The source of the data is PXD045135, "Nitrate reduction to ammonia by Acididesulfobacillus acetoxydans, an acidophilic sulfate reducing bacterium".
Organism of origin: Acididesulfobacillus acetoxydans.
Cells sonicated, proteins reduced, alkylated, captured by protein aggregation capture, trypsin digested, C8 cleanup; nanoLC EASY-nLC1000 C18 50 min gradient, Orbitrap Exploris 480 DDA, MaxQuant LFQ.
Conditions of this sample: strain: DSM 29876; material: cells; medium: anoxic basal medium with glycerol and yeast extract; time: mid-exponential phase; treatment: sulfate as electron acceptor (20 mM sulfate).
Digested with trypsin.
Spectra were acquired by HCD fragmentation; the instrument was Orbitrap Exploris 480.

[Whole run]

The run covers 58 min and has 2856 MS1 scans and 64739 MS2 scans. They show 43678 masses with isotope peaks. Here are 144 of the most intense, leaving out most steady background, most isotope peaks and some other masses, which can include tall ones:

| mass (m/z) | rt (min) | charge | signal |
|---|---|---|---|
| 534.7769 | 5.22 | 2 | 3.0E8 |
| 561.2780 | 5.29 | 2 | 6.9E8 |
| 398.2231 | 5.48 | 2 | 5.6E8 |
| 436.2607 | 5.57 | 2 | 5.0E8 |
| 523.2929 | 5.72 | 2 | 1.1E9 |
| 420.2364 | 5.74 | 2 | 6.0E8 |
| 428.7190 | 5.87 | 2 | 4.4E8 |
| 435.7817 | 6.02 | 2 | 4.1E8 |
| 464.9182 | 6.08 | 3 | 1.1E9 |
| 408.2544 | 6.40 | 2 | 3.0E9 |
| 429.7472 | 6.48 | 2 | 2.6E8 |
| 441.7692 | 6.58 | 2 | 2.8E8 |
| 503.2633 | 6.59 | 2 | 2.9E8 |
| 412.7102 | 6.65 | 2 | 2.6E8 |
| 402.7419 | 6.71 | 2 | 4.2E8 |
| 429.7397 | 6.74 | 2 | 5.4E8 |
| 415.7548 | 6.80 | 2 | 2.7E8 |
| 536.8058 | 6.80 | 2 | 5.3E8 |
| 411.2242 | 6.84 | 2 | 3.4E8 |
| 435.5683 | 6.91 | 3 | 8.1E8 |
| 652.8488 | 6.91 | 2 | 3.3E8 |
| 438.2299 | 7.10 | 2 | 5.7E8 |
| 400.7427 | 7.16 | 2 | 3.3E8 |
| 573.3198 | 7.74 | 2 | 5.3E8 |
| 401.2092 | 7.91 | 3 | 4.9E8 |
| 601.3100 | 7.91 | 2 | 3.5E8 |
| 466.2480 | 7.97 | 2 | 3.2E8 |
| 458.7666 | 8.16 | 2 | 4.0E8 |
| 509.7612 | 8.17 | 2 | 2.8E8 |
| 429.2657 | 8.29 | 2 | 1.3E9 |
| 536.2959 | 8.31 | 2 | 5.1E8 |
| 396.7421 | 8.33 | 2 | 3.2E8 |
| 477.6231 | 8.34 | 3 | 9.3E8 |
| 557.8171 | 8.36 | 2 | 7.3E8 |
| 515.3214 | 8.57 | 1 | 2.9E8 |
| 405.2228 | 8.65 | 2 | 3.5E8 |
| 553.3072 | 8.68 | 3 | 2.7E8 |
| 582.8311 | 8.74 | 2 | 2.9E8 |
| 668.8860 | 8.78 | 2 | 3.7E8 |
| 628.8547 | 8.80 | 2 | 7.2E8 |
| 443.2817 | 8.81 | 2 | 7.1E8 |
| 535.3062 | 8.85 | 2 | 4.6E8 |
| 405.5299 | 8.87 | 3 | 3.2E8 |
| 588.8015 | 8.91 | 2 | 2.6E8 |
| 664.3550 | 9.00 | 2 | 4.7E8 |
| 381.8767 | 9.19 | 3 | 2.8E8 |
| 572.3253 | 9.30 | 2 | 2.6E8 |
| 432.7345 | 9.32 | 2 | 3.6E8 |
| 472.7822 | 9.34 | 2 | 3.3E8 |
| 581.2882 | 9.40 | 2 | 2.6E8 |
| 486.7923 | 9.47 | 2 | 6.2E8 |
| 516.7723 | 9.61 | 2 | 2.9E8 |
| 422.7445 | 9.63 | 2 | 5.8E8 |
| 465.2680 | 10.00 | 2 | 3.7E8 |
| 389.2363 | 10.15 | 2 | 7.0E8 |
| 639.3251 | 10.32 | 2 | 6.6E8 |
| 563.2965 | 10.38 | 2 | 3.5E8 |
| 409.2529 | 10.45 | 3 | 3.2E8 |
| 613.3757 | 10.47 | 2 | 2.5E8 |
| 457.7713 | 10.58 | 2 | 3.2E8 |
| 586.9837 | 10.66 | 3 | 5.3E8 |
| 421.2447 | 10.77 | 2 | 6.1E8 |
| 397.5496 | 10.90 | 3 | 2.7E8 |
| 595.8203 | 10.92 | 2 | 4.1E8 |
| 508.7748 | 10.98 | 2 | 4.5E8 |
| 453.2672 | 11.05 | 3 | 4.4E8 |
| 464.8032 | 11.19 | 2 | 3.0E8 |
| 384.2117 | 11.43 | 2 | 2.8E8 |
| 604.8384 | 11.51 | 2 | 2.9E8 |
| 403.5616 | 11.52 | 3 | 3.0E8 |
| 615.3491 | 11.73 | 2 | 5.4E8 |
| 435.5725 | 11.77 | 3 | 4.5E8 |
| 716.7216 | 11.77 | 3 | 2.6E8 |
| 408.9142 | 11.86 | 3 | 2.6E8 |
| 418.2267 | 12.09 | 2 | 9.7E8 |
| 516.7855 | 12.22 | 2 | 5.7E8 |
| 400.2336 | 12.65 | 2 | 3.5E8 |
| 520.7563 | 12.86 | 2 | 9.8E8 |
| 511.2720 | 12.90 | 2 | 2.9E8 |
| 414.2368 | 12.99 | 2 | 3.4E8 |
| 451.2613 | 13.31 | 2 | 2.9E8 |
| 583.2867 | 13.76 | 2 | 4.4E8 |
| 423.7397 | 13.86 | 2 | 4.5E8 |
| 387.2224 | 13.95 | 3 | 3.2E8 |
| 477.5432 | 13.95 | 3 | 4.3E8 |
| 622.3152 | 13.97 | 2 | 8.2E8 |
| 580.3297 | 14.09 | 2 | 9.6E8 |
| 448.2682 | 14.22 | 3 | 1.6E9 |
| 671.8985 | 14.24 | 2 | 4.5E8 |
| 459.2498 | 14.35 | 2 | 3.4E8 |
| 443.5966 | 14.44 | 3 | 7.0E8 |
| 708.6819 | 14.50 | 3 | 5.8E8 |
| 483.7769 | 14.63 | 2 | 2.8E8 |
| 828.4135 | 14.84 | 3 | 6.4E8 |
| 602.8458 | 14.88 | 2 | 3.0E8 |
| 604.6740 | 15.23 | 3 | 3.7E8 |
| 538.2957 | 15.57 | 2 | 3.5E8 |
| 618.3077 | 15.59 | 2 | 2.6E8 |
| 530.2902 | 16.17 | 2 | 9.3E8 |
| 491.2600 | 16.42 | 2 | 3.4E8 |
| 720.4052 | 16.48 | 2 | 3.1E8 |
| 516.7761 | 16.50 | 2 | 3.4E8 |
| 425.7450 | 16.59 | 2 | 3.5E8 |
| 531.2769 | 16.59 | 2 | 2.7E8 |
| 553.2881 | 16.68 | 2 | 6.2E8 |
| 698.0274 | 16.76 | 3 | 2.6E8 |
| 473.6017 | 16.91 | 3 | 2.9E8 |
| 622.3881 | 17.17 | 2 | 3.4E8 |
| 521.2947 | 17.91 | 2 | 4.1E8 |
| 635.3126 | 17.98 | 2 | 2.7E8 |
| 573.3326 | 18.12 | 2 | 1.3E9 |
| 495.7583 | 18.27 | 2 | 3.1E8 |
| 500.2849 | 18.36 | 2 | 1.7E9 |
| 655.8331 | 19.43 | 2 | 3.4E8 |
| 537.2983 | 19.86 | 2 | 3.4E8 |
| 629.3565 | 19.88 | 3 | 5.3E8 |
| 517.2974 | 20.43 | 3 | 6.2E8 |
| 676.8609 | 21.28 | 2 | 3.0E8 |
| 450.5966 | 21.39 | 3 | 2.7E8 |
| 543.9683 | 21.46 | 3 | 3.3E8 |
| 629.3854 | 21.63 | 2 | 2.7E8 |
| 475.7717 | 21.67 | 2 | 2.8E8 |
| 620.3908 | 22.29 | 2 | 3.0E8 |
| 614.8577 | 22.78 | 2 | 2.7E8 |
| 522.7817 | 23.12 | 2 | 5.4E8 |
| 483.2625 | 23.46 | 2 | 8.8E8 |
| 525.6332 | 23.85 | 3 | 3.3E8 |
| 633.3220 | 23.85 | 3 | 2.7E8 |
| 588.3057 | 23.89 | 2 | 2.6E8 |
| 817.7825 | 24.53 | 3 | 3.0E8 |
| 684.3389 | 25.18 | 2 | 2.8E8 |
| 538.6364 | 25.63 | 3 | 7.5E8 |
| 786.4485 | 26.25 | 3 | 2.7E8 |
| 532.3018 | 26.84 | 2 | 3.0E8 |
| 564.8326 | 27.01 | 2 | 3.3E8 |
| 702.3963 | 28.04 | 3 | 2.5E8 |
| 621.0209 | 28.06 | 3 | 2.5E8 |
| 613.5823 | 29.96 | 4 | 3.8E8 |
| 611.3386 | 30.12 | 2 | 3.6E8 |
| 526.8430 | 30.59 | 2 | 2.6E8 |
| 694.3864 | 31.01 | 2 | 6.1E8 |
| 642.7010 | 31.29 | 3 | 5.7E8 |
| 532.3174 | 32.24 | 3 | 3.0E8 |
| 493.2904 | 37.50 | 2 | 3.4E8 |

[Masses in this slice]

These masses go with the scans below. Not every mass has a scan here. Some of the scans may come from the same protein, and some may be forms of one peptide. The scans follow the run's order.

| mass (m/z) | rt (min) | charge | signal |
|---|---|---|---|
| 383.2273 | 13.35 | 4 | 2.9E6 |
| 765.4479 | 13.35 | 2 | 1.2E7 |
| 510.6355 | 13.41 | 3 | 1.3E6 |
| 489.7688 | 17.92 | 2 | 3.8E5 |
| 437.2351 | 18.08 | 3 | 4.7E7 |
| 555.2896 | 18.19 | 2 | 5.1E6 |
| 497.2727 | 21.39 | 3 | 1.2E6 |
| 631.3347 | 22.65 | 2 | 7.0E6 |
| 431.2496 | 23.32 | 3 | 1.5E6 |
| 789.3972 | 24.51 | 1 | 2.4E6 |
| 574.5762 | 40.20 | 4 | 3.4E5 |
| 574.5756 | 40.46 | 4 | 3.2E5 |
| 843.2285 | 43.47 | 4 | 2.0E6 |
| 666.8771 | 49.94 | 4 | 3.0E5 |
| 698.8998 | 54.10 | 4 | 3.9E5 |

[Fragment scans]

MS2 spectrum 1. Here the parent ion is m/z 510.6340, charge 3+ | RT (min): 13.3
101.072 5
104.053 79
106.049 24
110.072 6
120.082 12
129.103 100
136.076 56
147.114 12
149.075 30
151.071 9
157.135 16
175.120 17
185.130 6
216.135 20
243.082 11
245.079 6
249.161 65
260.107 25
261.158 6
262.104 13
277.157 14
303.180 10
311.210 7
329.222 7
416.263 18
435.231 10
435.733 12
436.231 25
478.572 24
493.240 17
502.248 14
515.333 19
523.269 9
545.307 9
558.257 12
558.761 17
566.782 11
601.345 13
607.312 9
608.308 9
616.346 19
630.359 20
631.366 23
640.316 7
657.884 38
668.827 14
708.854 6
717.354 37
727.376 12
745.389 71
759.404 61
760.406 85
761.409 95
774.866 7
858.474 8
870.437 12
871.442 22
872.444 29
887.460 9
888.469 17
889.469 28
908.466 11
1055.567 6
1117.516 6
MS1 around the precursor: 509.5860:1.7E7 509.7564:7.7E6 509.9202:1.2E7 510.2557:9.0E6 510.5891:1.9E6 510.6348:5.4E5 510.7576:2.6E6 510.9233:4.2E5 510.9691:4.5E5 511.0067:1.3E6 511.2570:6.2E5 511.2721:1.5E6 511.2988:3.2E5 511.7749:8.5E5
Proposed peptide: SKLFRPANEQVLK - 0.90
Protein: Large ribosomal subunit protein bL20 (rplT, A0A8S0W1U9)
Labelled peaks: 147.11 is y1; 601.35 is y10^2+; 657.88 is y11^2+; 216.14 is b2; 329.22 is b3; 129.10 is y1-18; 311.21 is b3-18; 101.07 is imm(Q); 120.08 is imm(F)
Looks chimeric with: MQEDVLQR [z=2] - 175.12 is y1; 260.11 is b2; 303.18 is y2; 416.26 is y3; 515.33 is y4; 630.36 is y5; 759.40 is y6; 887.46 is y7

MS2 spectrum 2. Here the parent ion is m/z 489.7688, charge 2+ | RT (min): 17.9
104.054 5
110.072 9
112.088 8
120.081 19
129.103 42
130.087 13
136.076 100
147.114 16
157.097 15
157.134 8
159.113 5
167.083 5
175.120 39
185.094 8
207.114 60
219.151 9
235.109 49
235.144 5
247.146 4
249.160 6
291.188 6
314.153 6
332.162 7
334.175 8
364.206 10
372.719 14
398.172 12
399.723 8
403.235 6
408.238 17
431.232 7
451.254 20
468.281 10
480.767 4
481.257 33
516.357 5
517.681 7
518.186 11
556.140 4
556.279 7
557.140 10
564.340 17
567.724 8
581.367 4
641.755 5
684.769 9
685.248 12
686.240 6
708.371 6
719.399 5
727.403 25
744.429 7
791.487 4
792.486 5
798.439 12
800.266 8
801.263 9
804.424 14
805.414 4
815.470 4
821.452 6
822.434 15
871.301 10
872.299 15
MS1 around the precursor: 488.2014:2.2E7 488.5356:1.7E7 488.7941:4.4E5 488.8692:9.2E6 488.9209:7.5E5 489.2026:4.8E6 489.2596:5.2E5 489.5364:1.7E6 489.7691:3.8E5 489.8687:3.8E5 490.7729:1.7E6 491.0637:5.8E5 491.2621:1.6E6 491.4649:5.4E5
Proposed peptide: YAYIHRR - 0.95
Protein: Large ribosomal subunit protein bL20 (rplT, A0A8S0W1U9)
Labelled peaks: 175.12 is y1; 468.28 is y3; 581.37 is y4; 291.19 is y4^2+; 744.43 is y5; 372.72 is y5^2+; 815.47 is y6; 408.24 is y6^2+; 235.11 is b2; 398.17 is b3; 804.42 is b6; 451.25 is y3-17; 564.34 is y4-17; 727.40 is y5-17; 364.21 is y5-17^2+; 798.44 is y6-17; 399.72 is y6-17^2+; 207.11 is a2; 480.77 is precursor-18^2+; 481.26 is precursor-17^2+; 110.07 is imm(H); 112.09 is imm(R-17); 136.08 is imm(Y)

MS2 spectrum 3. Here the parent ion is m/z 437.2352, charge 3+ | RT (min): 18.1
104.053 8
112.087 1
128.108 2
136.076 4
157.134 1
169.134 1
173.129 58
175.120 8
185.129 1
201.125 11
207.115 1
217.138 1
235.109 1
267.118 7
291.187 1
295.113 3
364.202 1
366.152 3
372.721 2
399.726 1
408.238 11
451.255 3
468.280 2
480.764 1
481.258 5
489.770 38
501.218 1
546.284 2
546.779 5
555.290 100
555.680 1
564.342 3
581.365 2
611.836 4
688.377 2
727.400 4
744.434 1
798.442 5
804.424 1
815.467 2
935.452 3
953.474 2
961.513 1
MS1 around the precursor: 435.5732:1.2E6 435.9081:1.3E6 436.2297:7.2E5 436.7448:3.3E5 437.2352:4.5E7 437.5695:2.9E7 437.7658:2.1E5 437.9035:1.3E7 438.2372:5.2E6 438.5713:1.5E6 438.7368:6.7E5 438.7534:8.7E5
Against scan 2, the neutral mass is about 331.16 Da heavier. Recurring here: scan 2's y1, y3, y4, y4^2+, y5, y5^2+, y6 and y6^2+.
Proposed peptide: SLMYAYIHRR - 0.99
Protein: Large ribosomal subunit protein bL20 (rplT, A0A8S0W1U9)
Labelled peaks: 175.12 is y1; 468.28 is y3; 581.37 is y4; 291.19 is y4^2+; 744.43 is y5; 372.72 is y5^2+; 815.47 is y6; 408.24 is y6^2+; 489.77 is y7^2+; 555.29 is y8^2+; 611.84 is y9^2+; 201.13 is b2; 451.26 is y3-17; 564.34 is y4-17; 727.40 is y5-17; 364.20 is y5-17^2+; 798.44 is y6-17; 399.73 is y6-17^2+; 961.51 is y7-17; 481.26 is y7-17^2+; 546.78 is y8-17^2+; 173.13 is a2; 207.12 is int. YA-28; 235.11 is int. YA; 267.12 is int. MY-28; 295.11 is int. MY; 366.15 is int. MYA; 104.05 is imm(M); 112.09 is imm(R-17); 136.08 is imm(Y)

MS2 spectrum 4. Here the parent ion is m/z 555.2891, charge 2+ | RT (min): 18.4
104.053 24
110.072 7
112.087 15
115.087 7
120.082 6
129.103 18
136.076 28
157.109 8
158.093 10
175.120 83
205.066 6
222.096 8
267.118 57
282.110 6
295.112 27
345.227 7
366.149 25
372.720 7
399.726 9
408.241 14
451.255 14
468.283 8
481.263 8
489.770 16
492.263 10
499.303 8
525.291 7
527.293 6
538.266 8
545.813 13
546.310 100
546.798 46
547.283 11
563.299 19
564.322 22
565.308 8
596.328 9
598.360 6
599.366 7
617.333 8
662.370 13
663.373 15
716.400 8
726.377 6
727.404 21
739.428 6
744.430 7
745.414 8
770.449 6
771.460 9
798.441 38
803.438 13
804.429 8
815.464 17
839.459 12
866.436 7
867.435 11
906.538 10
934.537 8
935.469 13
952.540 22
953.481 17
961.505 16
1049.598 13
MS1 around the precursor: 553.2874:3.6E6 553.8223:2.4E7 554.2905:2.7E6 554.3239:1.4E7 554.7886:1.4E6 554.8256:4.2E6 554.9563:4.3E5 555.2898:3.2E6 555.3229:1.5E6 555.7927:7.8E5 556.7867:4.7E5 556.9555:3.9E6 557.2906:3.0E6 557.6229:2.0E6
Compared with scan 2, the neutral mass is about 131.04 Da heavier. Shared peaks include that scan's y1, y3, y5, y5^2+, y6 and y6^2+. Shifted by that mass: that scan's b2 to 366.15 (b3 here), b6 to 935.47 (b7 here).
Proposed peptide: MYAYIHRR - 0.98
Protein: Large ribosomal subunit protein bL20 (rplT, A0A8S0W1U9)
Labelled peaks: 175.12 is y1; 468.28 is y3; 744.43 is y5; 372.72 is y5^2+; 815.46 is y6; 408.24 is y6^2+; 489.77 is y7^2+; 295.11 is b2; 366.15 is b3; 935.47 is b7; 157.11 is y1-18; 158.09 is y1-17; 451.26 is y3-17; 727.40 is y5-17; 798.44 is y6-17; 399.73 is y6-17^2+; 961.51 is y7-17; 481.26 is y7-17^2+; 267.12 is a2; 104.05 is imm(M); 110.07 is imm(H); 112.09 is imm(R-17); 136.08 is imm(Y)

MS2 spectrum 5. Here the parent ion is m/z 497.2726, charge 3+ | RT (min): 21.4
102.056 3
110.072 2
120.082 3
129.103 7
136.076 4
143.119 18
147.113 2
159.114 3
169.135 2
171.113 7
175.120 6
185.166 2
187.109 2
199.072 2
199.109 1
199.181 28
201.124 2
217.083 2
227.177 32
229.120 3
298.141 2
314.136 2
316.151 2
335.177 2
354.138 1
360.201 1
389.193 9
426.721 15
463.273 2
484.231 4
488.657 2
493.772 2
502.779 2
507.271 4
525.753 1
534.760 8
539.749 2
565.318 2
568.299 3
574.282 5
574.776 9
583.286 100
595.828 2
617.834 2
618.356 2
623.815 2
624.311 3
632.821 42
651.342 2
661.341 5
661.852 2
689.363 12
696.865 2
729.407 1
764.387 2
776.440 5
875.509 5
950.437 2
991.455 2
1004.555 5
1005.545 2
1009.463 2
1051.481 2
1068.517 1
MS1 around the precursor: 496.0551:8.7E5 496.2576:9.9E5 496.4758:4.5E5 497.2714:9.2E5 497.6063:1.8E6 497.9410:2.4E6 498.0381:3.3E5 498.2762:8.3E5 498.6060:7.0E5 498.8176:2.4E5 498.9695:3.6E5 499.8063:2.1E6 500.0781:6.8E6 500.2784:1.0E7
Proposed peptide: AVESVEVDVVKGMK - 0.90
Protein: MazG-like family (DEACI_0415, A0A8S0XUV9)
Labelled peaks: 147.11 is y1; 335.18 is y3; 463.27 is y4; 776.44 is y7; 875.51 is y8; 1004.56 is y9; 502.78 is y9^2+; 595.83 is y11^2+; 171.11 is b2; 129.10 is y1-18; 493.77 is y9-18^2+; 651.34 is y12-18^2+; 143.12 is a2; 102.06 is imm(E)

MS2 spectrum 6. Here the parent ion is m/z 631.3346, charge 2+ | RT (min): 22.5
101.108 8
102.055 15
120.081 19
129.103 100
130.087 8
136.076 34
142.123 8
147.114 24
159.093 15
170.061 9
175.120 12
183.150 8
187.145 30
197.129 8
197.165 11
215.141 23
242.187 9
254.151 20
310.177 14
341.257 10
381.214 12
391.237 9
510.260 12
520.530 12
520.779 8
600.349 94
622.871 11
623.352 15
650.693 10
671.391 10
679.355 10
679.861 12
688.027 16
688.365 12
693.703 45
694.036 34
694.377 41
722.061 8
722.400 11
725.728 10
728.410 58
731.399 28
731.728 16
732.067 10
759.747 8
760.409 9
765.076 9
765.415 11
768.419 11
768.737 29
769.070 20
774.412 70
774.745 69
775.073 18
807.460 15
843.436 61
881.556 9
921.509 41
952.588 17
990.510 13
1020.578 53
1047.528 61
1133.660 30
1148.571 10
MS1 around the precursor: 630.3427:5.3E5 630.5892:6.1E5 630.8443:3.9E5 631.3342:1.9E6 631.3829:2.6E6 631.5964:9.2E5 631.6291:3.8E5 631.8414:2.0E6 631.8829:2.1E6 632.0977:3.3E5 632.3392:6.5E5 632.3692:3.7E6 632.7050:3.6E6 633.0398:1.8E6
Proposed peptide: LTGFDGAPLTNR - 0.99
Protein: Cell wall binding repeat 2-containing protein (DEACI_0180, A0A8S0WKR9)
Labelled peaks: 175.12 is y1; 600.35 is y5; 671.39 is y6; 728.41 is y7; 843.44 is y8; 990.51 is y9; 1047.53 is y10; 1148.57 is y11; 215.14 is b2; 197.13 is b2-18; 254.15 is b3-18; 187.15 is a2; 120.08 is imm(F)
Looks chimeric with: KLVNIAIEAYK [z=2] - 147.11 is y1; 242.19 is b2; 310.18 is y2; 341.26 is b3; 381.21 is y3; 510.26 is y4; 694.38 is y6; 881.56 is b8; 921.51 is y8; 952.59 is b9; 1020.58 is y9; 1133.66 is y10

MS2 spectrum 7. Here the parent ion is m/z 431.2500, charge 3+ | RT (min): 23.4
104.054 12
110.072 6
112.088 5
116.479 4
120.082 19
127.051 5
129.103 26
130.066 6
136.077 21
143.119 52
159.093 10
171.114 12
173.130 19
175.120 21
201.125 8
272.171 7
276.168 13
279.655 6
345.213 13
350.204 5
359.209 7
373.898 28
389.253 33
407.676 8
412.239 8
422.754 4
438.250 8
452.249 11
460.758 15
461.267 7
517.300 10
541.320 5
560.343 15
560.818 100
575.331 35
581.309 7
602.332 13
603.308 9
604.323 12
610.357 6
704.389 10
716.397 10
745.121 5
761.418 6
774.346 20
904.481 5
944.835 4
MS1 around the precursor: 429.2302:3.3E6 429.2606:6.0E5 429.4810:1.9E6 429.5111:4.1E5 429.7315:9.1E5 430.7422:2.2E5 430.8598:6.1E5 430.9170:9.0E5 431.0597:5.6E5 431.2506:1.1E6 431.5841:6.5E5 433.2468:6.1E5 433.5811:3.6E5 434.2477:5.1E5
Proposed peptide: GDFRKLWITR - 0.99
Protein: Large ribosomal subunit protein bL20 (rplT, A0A8S0W1U9)
Labelled peaks: 175.12 is y1; 276.17 is y2; 389.25 is y3; 575.33 is y4; 560.34 is y8^2+; 373.90 is y8^3+; 412.24 is y9^3+; 604.32 is b5; 359.21 is b6^2+; 452.25 is b7^2+; 279.66 is y4-17^2+; 350.20 is b6-18^2+; 112.09 is imm(R-17); 120.08 is imm(F); 159.09 is imm(W)

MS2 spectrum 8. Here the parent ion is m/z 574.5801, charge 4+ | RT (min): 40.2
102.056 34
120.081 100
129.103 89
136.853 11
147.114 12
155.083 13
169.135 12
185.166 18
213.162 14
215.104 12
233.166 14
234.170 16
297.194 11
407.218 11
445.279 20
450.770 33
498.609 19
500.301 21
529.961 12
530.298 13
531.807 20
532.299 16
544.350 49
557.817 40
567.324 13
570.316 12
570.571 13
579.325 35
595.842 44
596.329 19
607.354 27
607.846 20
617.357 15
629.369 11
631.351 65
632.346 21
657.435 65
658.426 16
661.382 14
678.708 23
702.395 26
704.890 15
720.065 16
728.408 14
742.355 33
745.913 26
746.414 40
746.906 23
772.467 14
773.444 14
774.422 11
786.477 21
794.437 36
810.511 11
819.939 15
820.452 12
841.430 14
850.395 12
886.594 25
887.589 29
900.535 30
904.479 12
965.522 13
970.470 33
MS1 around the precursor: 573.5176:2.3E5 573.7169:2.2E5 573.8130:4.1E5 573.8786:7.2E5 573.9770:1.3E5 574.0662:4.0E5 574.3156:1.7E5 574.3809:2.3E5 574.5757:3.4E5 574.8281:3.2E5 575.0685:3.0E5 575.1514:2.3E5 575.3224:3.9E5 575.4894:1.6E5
Proposed peptide: KVLADLAVHDAGAFTELVNLAK - 0.99
Protein: Large ribosomal subunit protein bL20 (rplT, A0A8S0W1U9)
Labelled peaks: 147.11 is y1; 445.28 is y4; 544.35 is y5; 657.44 is y6; 786.48 is y7; 617.36 is y12^2+; 810.51 is b8; 531.81 is b10^2+; 567.32 is b11^2+; 595.84 is b12^2+; 631.35 is b13^2+; 704.89 is b14^2+; 819.94 is b16^2+; 129.10 is y1-18; 746.41 is b15-18^2+; 746.91 is b15-17^2+; 570.32 is precursor-17^4+; 102.06 is imm(E); 120.08 is imm(F); 570.57 is precursor-17^4+ iso1

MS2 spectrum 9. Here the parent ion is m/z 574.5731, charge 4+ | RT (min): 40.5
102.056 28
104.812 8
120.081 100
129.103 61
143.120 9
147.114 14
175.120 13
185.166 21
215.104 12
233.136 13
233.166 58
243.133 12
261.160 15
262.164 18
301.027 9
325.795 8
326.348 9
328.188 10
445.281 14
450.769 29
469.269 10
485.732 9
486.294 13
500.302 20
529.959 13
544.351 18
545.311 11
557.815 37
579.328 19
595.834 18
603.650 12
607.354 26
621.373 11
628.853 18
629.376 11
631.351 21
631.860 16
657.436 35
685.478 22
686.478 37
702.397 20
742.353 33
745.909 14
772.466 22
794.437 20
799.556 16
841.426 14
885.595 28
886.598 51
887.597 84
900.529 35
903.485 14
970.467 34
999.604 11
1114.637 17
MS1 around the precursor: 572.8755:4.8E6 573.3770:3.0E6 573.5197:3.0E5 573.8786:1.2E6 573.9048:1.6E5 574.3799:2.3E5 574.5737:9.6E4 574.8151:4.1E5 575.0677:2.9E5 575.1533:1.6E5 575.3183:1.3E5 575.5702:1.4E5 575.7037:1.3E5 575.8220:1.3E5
Same precursor as scan 8 and at about the same time. Shared peaks include that scan's b12^2+, b13^2+, y1, y4, y5 and y6.
Proposed peptide: KVLADLAVHDAGAFTELVNLAK - 0.90
Protein: Large ribosomal subunit protein bL20 (rplT, A0A8S0W1U9)
Labelled peaks: 147.11 is y1; 445.28 is y4; 544.35 is y5; 657.44 is y6; 595.83 is b12^2+; 631.35 is b13^2+; 129.10 is y1-18; 102.06 is imm(E); 120.08 is imm(F)

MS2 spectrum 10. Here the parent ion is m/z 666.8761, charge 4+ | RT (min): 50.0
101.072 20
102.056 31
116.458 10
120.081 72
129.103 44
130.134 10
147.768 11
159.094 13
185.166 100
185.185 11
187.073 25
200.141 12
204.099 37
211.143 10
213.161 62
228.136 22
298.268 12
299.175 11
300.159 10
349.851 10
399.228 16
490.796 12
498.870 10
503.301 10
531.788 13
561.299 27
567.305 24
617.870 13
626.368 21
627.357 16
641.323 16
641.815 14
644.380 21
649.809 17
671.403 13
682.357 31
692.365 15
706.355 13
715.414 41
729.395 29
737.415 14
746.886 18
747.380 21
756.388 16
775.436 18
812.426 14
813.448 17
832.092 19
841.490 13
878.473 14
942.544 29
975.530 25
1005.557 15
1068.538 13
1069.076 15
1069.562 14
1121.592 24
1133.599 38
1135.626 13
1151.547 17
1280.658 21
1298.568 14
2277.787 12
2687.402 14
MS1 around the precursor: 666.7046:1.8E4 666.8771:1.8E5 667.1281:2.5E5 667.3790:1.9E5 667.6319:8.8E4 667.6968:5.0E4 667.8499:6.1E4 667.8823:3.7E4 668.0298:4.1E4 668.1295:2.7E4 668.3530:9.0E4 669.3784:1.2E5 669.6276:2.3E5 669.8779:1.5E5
Proposed peptide: VLADLAVHDAGAFTELVNLAKAQINA - 0.90
Protein: Large ribosomal subunit protein bL20 (rplT, A0A8S0W1U9)
Labelled peaks: 204.10 is y2; 644.38 is y6; 715.41 is y7; 942.54 is y9; 213.16 is b2; 399.23 is b4; 1005.56 is b10; 531.79 is b11^2+; 1133.60 is b12; 567.31 is b12^2+; 1280.66 is b13; 812.43 is b16^2+; 975.53 is b19^2+; 187.07 is y2-17; 299.18 is y3-18; 300.16 is y3-17; 627.36 is y6-17; 682.36 is b14-18^2+; 746.89 is b15-18^2+; 185.17 is a2; 200.14 is int. AK; 228.14 is int. NL; 101.07 is imm(Q); 102.06 is imm(E); 120.08 is imm(F)

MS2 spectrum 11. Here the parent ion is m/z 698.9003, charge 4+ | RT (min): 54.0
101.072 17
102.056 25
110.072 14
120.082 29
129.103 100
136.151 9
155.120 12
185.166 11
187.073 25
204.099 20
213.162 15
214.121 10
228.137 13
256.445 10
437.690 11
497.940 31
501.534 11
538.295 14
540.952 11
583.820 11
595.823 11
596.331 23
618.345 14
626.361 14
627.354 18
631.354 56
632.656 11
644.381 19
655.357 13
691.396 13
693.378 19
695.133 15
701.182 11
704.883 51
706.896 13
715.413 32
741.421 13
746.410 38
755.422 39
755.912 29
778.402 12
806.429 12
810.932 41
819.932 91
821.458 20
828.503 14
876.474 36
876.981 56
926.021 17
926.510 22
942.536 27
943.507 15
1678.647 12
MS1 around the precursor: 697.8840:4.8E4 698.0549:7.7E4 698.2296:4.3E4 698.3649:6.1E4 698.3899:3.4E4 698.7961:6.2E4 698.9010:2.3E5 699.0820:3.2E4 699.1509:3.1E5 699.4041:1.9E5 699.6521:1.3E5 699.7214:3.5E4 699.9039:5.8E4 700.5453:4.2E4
Against scan 10, the neutral mass is about 128.10 Da heavier. Recurring here: that scan's y2, y6, y7 and y9. Moved by the same mass, divided by the ion's charge: scan 10's b11^2+ to 595.82 (b12^2+ here), b12^2+ to 631.35 (b13^2+ here), b16^2+ to 876.47 (b17^2+ here).
Proposed peptide: KVLADLAVHDAGAFTELVNLAKAQINA - 0.90
Protein: Large ribosomal subunit protein bL20 (rplT, A0A8S0W1U9)
Labelled peaks: 204.10 is y2; 644.38 is y6; 715.41 is y7; 828.50 is y8; 942.54 is y9; 595.82 is b12^2+; 631.35 is b13^2+; 704.88 is b14^2+; 819.93 is b16^2+; 876.47 is b17^2+; 926.02 is b18^2+; 693.38 is b20^3+; 187.07 is y2-17; 627.35 is y6-17; 821.46 is y16-18^2+; 746.41 is b15-18^2+; 810.93 is b16-18^2+; 185.17 is int. VL-28; 213.16 is int. VL; 214.12 is int. VN; 228.14 is int. NL; 101.07 is imm(Q); 102.06 is imm(E); 110.07 is imm(H); 120.08 is imm(F); 876.98 is b17^2+ iso1

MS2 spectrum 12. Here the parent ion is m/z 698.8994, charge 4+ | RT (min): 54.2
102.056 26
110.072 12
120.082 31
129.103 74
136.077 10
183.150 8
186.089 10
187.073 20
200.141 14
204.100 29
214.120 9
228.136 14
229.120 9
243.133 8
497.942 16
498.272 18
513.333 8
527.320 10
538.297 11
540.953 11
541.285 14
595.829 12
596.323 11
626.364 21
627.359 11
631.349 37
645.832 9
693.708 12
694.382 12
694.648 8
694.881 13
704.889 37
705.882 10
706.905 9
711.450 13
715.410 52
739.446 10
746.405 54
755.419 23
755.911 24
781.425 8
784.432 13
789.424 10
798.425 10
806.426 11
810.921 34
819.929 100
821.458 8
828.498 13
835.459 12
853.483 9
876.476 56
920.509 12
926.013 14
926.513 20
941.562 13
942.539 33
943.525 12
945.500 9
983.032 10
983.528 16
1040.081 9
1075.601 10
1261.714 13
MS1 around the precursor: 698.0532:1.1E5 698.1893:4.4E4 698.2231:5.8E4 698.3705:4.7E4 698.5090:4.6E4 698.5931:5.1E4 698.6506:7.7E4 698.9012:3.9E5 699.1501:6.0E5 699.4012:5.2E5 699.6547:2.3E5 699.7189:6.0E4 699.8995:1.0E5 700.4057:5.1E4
Same precursor as scan 11 and at about the same time. Recurring here: that scan's b14^2+, b16^2+, b17^2+, b18^2+, y2, y7, y8 and y9.
Proposed peptide: KVLADLAVHDAGAFTELVNLAKAQINA - 0.90
Protein: Large ribosomal subunit protein bL20 (rplT, A0A8S0W1U9)
Labelled peaks: 204.10 is y2; 715.41 is y7; 828.50 is y8; 942.54 is y9; 527.32 is b5; 711.45 is b7; 595.83 is b12^2+; 1261.71 is b13; 631.35 is b13^2+; 704.89 is b14^2+; 755.42 is b15^2+; 819.93 is b16^2+; 876.48 is b17^2+; 926.01 is b18^2+; 983.03 is b19^2+; 186.09 is y2-18; 187.07 is y2-17; 627.36 is y6-17; 821.46 is y16-18^2+; 983.53 is y19-17^2+; 746.41 is b15-18^2+; 810.92 is b16-18^2+; 694.38 is precursor-18^4+; 694.65 is precursor-17^4+; 200.14 is int. AK; 214.12 is int. VN; 228.14 is int. NL; 229.12 is int. DL; 102.06 is imm(E); 110.07 is imm(H); 120.08 is imm(F); 926.51 is b18^2+ iso1

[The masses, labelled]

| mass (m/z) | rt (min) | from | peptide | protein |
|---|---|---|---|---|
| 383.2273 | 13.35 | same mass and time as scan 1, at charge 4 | SKLFRPANEQVLK | rplT |
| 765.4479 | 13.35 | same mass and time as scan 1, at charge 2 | SKLFRPANEQVLK | rplT |
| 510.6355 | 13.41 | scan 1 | SKLFRPANEQVLK | rplT |
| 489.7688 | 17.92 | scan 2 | YAYIHRR | rplT |
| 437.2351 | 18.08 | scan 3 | SLMYAYIHRR | rplT |
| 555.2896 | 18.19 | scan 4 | MYAYIHRR | rplT |
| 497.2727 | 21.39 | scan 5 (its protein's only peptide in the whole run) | AVESVEVDVVKGMK | MazG-like family (A0A8S0XUV9) (rests on one peptide) |
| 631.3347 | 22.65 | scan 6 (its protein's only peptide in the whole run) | LTGFDGAPLTNR | Cell wall binding repeat 2-containing protein (A0A8S0WKR9) (rests on one peptide) |
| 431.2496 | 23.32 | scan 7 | GDFRKLWITR | rplT |
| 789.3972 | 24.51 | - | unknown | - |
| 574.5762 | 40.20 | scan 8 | KVLADLAVHDAGAFTELVNLAK | rplT |
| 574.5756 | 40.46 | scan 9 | KVLADLAVHDAGAFTELVNLAK | rplT |
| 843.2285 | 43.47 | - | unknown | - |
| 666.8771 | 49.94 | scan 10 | VLADLAVHDAGAFTELVNLAKAQINA | rplT |
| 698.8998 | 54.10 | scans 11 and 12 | KVLADLAVHDAGAFTELVNLAKAQINA | rplT |

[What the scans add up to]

- Scans 1, 2, 3, 4, 7, 8, 9, 10, 11 and 12: 8 peptides of Large ribosomal subunit protein bL20 (rplT, A0A8S0W1U9). These scans cover residues 29-51, 55-64 and 93-119 of its 119 residues.